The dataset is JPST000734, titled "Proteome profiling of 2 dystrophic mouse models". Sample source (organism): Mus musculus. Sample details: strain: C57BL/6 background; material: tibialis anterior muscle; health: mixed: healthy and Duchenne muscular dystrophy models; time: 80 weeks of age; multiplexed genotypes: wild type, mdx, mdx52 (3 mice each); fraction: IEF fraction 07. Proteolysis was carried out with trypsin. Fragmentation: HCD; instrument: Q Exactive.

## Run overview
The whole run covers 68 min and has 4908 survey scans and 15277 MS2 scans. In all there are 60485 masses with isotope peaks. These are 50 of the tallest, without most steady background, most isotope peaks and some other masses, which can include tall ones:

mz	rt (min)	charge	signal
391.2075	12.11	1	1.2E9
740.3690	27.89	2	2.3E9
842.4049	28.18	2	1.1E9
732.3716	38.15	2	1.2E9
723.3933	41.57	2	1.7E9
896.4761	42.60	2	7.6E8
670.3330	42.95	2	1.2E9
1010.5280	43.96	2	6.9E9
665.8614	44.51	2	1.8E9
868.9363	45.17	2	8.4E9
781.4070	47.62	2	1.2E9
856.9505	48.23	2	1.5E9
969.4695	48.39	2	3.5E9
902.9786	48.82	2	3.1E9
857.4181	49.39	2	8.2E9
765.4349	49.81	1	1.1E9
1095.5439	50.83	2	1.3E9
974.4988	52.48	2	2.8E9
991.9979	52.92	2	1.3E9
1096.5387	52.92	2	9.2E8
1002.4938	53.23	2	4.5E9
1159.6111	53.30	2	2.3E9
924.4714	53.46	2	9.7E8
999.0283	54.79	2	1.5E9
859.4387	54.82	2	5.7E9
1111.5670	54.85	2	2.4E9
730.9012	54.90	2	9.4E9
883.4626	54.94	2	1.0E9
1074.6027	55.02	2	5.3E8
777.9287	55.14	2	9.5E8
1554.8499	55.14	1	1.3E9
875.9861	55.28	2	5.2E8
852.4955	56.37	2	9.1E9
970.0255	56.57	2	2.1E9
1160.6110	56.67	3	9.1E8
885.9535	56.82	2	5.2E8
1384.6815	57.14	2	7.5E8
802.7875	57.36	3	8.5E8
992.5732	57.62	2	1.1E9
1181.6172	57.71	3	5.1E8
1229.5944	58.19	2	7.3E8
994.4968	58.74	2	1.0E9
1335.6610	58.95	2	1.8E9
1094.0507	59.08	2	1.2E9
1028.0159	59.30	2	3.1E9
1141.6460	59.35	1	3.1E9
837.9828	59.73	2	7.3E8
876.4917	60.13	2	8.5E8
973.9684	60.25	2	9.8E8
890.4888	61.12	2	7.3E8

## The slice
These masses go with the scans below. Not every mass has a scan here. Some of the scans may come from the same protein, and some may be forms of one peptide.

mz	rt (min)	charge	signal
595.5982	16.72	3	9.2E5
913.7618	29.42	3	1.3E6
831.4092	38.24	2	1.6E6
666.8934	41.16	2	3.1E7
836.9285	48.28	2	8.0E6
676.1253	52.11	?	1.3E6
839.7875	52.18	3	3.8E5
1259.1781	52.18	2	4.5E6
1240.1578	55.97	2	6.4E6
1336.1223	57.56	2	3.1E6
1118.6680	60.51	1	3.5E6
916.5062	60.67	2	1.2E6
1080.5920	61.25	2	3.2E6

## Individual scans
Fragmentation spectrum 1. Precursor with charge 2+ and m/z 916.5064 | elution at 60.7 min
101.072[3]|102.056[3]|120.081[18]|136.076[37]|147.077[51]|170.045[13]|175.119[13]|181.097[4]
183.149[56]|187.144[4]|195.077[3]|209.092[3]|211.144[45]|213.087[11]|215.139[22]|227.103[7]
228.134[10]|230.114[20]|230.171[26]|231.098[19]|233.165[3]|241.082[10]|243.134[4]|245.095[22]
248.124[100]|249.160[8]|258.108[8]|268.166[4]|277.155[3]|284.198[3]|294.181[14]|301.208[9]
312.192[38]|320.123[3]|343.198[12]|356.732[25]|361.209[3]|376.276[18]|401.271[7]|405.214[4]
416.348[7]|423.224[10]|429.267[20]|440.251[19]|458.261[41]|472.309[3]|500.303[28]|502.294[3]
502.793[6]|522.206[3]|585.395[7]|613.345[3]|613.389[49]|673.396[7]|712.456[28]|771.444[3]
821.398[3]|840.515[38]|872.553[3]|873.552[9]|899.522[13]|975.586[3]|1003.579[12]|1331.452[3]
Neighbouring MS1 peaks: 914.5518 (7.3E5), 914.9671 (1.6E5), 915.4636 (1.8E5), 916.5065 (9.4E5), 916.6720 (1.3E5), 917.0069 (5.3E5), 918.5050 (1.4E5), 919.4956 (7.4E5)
Peptide: (tmt)-AQALVQYLEEPLTQ 0.99
Assignments:
immonium Q 101.072
immonium E 102.056
immonium Y 136.076
y1 147.077
PL-CO internal 183.149
LT-CO internal 187.144
EP-H2O internal 209.092
PL internal 211.144
LT internal 215.139
EP internal 227.103
VQ internal 228.134
y2-H2O 230.114
cleaved tag 230.171
y2-NH3 231.098
LE internal 243.134
y2 248.124
YL-CO internal 249.160
YL internal 277.155
ALV internal 284.198
PLT-H2O internal 294.181
b1 301.208
PLT internal 312.192
y3-H2O 343.198
y3 361.209
a2 401.271
QYL internal 405.214
b2 429.267
y4-H2O 440.251
y4 458.261
a3 472.309
b3 500.303
a4 585.395
b4 613.389
b5 712.456
b6 840.515
a7 975.586
b7 1003.579

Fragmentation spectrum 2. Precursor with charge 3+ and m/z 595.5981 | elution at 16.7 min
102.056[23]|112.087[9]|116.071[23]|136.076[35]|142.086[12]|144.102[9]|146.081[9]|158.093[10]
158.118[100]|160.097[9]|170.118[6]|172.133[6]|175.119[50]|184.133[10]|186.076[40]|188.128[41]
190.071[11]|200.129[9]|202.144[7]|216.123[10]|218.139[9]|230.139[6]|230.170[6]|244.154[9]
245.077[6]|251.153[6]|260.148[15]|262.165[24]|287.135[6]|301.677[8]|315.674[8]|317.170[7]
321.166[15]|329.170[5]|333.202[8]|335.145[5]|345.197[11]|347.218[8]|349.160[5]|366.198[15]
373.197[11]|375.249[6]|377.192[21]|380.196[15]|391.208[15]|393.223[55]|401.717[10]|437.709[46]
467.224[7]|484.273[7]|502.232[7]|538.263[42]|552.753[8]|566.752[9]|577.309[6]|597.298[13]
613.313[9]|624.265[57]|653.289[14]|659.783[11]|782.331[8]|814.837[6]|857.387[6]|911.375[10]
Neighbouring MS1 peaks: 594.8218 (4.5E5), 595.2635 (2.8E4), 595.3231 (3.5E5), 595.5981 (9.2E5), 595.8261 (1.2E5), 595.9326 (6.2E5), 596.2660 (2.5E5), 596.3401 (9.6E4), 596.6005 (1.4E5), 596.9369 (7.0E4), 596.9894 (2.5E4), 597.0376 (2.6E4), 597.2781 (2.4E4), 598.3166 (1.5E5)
Peptide: (tmt)-DREEDEEDAYER 0.99
Assignments:
immonium E 102.056
immonium R-NH3 112.087
immonium Y 136.076
y1-NH3 158.093
y1 175.119
cleaved tag 230.170
b2^2 251.153
y2-NH3 287.135
b3^2 315.674
b1 345.197
b4^2 380.196
b5^2 437.709
y3 467.224
b2-NH3 484.273
b6^2 502.232
y4 538.263
b7^2 566.752
b3-NH3 613.313
b8^2 624.265
y5 653.289
b9^2 659.783
y6 782.331
b5-NH3 857.387
y7 911.375

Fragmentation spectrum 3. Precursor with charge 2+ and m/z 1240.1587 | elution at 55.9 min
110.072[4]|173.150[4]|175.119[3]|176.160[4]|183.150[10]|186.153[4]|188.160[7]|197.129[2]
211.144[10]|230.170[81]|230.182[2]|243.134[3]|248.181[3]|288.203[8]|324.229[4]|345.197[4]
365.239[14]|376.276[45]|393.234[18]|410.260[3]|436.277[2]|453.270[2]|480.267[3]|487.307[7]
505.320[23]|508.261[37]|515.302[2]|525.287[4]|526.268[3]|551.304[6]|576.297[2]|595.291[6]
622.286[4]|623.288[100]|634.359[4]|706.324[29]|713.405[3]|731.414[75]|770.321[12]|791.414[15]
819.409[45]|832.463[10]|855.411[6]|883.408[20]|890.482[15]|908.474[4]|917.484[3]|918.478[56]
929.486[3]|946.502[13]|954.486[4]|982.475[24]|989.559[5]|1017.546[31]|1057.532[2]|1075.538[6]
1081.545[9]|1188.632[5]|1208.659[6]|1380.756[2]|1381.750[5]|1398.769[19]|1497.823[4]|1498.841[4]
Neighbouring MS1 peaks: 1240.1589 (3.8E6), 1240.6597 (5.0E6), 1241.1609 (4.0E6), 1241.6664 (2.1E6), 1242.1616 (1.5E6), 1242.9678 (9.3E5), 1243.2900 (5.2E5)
Peptide: (tmt)-YDDM(ox)LVVPIIENTPEEK(tmt) 0.99
Assignments:
PI-CO internal 183.150
VP internal 197.129
PI internal 211.144
cleaved tag 230.170
IE internal 243.134
PII internal 324.229
a1 365.239
y1 376.276
b1 393.234
PIIE internal 453.270
a2 480.267
y2-H2O 487.307
y2 505.320
b2 508.261
a3 595.291
b3 623.288
y3 634.359
b4-CH4SO 706.324
y4-H2O 713.405
y4 731.414
b4 770.321
b5-CH4SO 819.409
y5 832.463
a5 855.411
b5 883.408
b6-CH4SO 918.478
y6-NH3 929.486
y6 946.502
a6 954.486
b6 982.475
b7-CH4SO 1017.546
y7-H2O 1057.532
y7 1075.538
b7 1081.545
y8 1188.632
y10-H2O 1380.756
y10-NH3 1381.750
y10 1398.769

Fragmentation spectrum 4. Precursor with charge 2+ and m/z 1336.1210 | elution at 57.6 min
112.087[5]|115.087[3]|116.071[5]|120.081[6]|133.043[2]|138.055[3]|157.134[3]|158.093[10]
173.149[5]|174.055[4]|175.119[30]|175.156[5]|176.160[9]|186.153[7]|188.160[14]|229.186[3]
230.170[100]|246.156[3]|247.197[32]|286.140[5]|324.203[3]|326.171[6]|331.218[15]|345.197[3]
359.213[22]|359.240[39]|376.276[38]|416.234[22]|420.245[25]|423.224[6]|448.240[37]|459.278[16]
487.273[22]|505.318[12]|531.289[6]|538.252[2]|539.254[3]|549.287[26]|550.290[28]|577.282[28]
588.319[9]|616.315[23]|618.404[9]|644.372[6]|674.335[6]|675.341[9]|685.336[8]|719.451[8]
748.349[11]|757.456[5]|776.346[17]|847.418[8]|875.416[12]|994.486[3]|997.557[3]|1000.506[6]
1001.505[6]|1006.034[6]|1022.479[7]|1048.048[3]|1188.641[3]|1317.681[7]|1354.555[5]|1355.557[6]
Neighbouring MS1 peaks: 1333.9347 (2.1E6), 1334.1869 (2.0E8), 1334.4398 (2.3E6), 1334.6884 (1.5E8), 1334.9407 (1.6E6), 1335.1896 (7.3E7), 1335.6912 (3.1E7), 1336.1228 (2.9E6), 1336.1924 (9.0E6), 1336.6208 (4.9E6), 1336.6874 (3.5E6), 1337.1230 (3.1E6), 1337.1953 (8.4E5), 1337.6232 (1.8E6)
Peptide: (tmt)-EGAEC(cam)VFC(cam)GDEC(cam)TGLLLGDLAR 0.99
Assignments:
immonium R-NH3 112.087
immonium F 120.081
immonium C(cam) 133.043
y1-NH3 158.093
y1 175.119
cleaved tag 230.170
y2 246.156
LGD internal 286.140
a1 331.218
b1 359.213
y3 359.240
b2 416.234
a3 459.278
b3 487.273
y5 531.289
a4 588.319
b4 616.315
y6 644.372
a5 748.349
y7 757.456
b5 776.346
a6 847.418
b6 875.416
a7 994.486
b7 1022.479
y11 1188.641
y12 1317.681
b10 1354.555
b10+i 1355.557

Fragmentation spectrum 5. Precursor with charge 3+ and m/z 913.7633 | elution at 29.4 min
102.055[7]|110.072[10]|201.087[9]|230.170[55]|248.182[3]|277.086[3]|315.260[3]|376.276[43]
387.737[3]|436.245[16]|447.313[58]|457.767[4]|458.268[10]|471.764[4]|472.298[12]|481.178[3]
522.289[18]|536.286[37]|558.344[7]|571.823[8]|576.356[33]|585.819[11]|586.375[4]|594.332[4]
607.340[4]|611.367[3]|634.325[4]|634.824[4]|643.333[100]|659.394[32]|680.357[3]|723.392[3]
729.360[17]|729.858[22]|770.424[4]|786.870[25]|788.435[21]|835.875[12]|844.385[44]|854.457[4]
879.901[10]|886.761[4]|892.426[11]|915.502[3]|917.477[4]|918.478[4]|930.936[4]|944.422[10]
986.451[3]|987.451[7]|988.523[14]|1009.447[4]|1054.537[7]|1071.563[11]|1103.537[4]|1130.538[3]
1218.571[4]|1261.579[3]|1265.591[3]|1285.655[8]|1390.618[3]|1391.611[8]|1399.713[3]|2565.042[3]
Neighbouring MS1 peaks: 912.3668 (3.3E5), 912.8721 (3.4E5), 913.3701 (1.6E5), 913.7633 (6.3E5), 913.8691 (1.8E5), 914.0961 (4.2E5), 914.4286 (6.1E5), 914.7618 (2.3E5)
Peptide: (tmt)-LERENAEVDGDDDAEEM(ox)EAK(tmt) 0.99
Assignments:
immonium E 102.055
AE internal 201.087
cleaved tag 230.170
EM(ox) internal 277.086
a1 315.260
y1 376.276
b5^2 436.245
y2 447.313
b6^2 471.764
b2 472.298
b7^2 536.286
y3-H2O 558.344
y3 576.356
b8^2 585.819
b3-NH3 611.367
b9-H2O^2 634.325
b9-NH3^2 634.824
b9^2 643.333
y4-CH4SO 659.394
y4 723.392
b11^2 729.360
b11^2+i 729.858
b12^2 786.870
y5-CH4SO 788.435
b13-NH3^2 835.875
b13^2 844.385
b5-NH3 854.457
b14^2 879.901
precursor-CH4SO^3 892.426
y6-CH4SO 917.477
y6-CH4SO+i 918.478
b15^2 944.422
b7-NH3 1054.537
b7 1071.563
y8-CH4SO 1103.537
y9-CH4SO 1218.571
b9 1285.655
y11-CH4SO 1390.618

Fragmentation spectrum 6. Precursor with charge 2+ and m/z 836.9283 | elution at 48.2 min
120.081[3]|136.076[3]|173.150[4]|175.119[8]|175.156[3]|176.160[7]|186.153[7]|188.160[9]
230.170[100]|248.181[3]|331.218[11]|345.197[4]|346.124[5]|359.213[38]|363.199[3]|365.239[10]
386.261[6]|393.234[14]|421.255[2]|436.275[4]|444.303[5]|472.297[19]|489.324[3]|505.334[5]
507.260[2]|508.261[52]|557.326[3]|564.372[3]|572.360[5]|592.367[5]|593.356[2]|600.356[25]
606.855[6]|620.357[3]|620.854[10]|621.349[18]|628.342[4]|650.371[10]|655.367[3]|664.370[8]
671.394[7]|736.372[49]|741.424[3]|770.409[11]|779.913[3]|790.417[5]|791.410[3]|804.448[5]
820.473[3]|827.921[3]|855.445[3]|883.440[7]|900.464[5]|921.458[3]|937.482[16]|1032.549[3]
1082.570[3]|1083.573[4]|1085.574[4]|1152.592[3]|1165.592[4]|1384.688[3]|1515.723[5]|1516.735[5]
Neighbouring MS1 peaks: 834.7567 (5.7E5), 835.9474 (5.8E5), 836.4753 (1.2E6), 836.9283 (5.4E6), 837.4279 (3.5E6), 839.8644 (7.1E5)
Peptide: (tmt)-YDLDFK(tmt)SPDD 0.99
Assignments:
immonium F 120.081
immonium Y 136.076
cleaved tag 230.170
y3 346.124
a1 365.239
b1 393.234
b2 508.261
FK(tmt)S internal 592.367
a3 593.356
DFK(tmt) internal 620.357
b6^2 620.854
b3 621.349
b7-H2O^2 655.367
b7^2 664.370
b4 736.372
b9^2 770.409
y5 790.417
precursor-H2O^2 827.921
a5 855.445
b5 883.440
y6 937.482
y8 1165.592

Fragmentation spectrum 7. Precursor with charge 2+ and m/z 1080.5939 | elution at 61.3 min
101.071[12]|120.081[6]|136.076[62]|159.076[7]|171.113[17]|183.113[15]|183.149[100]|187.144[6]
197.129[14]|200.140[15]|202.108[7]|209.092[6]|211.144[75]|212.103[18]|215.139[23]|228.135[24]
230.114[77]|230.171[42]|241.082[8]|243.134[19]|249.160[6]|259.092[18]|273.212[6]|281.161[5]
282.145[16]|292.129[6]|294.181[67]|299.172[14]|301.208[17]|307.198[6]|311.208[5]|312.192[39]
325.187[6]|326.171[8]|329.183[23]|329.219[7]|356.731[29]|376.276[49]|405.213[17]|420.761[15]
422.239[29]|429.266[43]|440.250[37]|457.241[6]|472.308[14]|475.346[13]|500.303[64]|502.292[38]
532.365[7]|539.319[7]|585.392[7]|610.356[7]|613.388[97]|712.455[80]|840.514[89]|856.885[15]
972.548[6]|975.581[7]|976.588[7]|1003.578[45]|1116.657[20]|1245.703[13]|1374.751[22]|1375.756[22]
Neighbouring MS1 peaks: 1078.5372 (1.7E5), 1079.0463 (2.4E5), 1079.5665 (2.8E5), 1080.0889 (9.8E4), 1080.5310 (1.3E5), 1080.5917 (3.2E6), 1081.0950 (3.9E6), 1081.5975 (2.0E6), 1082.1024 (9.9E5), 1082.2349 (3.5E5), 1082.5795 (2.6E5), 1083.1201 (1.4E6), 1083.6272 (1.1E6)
Relative to scan 1, the neutral mass is about 328.17 Da heavier. The peaks in common include that scan's b1, b2, b3, b4, b5, b6 and b7.
Peptide: (tmt)-AQALVQYLEEPLTQVAAS 0.99
Assignments:
immonium Q 101.071
immonium Y 136.076
y2-H2O 159.076
VA internal 171.113
PL-CO internal 183.149
LT-CO internal 187.144
LT-H2O internal 197.129
VQ-CO internal 200.140
PL internal 211.144
LT internal 215.139
VQ internal 228.135
y3-H2O 230.114
cleaved tag 230.171
EE-H2O internal 241.082
LE internal 243.134
EE internal 259.092
a1 273.212
QY internal 292.129
PLT-H2O internal 294.181
QVA internal 299.172
b1 301.208
PLT internal 312.192
y4-H2O 329.183
QYL internal 405.213
b2 429.266
PLTQ internal 440.250
y5-H2O 457.241
a3 472.308
b3 500.303
PLTQV internal 539.319
a4 585.392
PLTQVA internal 610.356
b4 613.388
b5 712.455
b6 840.514
a7 975.581
a7+i 976.588
b7 1003.578
b8 1116.657
b9 1245.703
b10 1374.751
b10+i 1375.756

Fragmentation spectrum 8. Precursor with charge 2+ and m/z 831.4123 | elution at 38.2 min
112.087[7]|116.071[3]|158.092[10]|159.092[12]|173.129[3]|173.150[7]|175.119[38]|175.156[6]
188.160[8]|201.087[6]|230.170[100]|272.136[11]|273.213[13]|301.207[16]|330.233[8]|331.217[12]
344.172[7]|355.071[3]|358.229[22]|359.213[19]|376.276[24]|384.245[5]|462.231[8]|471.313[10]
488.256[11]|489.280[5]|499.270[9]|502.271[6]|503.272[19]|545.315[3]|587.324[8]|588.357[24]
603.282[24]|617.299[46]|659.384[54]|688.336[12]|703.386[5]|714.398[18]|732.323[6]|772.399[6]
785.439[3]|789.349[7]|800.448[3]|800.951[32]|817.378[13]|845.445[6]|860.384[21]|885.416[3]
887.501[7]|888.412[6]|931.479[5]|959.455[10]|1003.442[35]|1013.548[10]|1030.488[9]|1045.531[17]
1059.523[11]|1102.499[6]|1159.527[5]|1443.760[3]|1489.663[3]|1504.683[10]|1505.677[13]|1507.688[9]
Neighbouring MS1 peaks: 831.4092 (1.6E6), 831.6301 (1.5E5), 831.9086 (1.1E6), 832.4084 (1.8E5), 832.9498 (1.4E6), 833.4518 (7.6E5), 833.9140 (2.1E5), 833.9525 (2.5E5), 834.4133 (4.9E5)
Peptide: (tmt)-EEDEGAVAEAAWR 0.90
Assignments:
immonium R-NH3 112.087
y1-NH3 158.092
immonium W 159.092
y1 175.119
cleaved tag 230.170
a1 331.217
y2-NH3 344.172
b1 359.213
b2 488.256
y4 503.272
b3 603.282
b4 732.323
b5 789.349
b6 860.384
b7 959.455
b8 1030.488
y10 1059.523
b9 1159.527

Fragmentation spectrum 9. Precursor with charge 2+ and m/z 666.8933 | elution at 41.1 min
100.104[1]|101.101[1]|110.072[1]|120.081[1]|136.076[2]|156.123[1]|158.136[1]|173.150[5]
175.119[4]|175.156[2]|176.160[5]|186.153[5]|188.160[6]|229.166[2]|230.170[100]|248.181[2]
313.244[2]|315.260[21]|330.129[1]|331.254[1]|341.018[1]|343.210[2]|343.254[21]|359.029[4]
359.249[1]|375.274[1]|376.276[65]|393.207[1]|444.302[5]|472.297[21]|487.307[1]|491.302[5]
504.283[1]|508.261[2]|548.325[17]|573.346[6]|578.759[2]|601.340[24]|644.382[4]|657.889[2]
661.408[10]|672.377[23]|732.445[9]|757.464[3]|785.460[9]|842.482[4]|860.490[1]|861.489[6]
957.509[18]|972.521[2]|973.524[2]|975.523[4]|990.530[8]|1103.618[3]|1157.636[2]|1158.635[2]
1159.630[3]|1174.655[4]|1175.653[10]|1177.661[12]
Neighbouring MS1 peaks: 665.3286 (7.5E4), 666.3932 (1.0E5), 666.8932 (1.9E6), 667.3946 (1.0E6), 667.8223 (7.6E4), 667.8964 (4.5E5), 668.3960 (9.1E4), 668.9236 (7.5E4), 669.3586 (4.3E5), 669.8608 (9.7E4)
Peptide: (tmt)-IEEALGDK(tmt) 0.99
Assignments:
cleaved tag 230.170
a1 315.260
EEA internal 330.129
b1 343.254
y1-NH3 359.249
y1 376.276
a2 444.302
b2 472.297
y2 491.302
y3 548.325
a3 573.346
b3 601.340
y4-NH3 644.382
precursor-H2O^2 657.889
y4 661.408
b4 672.377
y5 732.445
a5 757.464
b5 785.460
b6 842.482
y6 861.489
b7 957.509
y7-H2O 972.521
y7-H2O+i 973.524
y7 990.530

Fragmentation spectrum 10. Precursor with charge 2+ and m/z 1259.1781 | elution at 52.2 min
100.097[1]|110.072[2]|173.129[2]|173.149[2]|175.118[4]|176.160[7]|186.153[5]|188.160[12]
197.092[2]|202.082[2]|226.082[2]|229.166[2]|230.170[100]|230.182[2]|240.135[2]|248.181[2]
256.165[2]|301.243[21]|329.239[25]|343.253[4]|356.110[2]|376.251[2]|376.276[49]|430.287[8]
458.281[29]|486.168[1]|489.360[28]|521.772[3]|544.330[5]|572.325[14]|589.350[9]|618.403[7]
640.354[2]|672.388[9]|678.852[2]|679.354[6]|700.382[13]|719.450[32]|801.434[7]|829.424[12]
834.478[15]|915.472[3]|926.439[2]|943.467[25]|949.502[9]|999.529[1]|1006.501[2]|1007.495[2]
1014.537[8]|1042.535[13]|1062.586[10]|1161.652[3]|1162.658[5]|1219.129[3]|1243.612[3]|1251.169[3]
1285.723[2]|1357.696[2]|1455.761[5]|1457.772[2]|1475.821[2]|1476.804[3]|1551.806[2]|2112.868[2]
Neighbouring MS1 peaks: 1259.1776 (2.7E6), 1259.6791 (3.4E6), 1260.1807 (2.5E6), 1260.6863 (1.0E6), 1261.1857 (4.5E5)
Peptide: (tmt)-VENQENVSNLVIDDTELK(tmt) 0.99
Assignments:
SN internal 202.082
cleaved tag 230.170
a1 301.243
b1 329.239
y1 376.276
a2 430.287
b2 458.281
y2 489.360
a3 544.330
b3 572.325
y3 618.403
a4 672.388
b4 700.382
y4 719.450
a5 801.434
b5 829.424
y5 834.478
a6 915.472
b6-NH3 926.439
b6 943.467
y6 949.502
a7 1014.537
b7 1042.535
y7 1062.586
y8 1161.652
b9 1243.612
b11 1455.761
y11 1475.821

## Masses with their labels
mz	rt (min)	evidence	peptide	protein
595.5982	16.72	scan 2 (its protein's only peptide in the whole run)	(tmt)-DREEDEEDAYER	Rbm25 (rests on one peptide)
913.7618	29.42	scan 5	(tmt)-LERENAEVDGDDDAEEM(ox)EAK(tmt)	Eif2s1
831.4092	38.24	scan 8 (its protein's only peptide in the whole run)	(tmt)-EEDEGAVAEAAWR	Micu3 (rests on one peptide)
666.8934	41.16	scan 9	(tmt)-IEEALGDK(tmt)	Eno3
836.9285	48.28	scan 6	(tmt)-YDLDFK(tmt)SPDD	Eno3 (or a close relative)
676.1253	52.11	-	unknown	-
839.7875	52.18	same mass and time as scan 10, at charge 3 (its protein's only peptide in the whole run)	(tmt)-VENQENVSNLVIDDTELK(tmt)	Cap1 (rests on one peptide)
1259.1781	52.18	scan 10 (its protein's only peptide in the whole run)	(tmt)-VENQENVSNLVIDDTELK(tmt)	Cap1 (rests on one peptide)
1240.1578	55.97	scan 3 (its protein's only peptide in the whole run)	(tmt)-YDDM(ox)LVVPIIENTPEEK(tmt)	Apip (rests on one peptide)
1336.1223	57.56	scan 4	(tmt)-EGAEC(cam)VFC(cam)GDEC(cam)TGLLLGDLAR	Lama2
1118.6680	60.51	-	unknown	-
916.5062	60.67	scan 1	(tmt)-AQALVQYLEEPLTQ	Lamtor2
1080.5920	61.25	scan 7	(tmt)-AQALVQYLEEPLTQVAAS	Lamtor2

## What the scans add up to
- Scans 1 and 7: 2 peptides of Ragulator complex protein LAMTOR2 (Lamtor2, Q9JHS3). These scans cover residues 108-125 of its 125 residues.
- Scans 6 and 9: 2 peptides of Beta-enolase (Eno3, P21550). These scans cover residues 257-266 and 413-420 of its 434 residues. 1 of the peptides could also come from a close relative.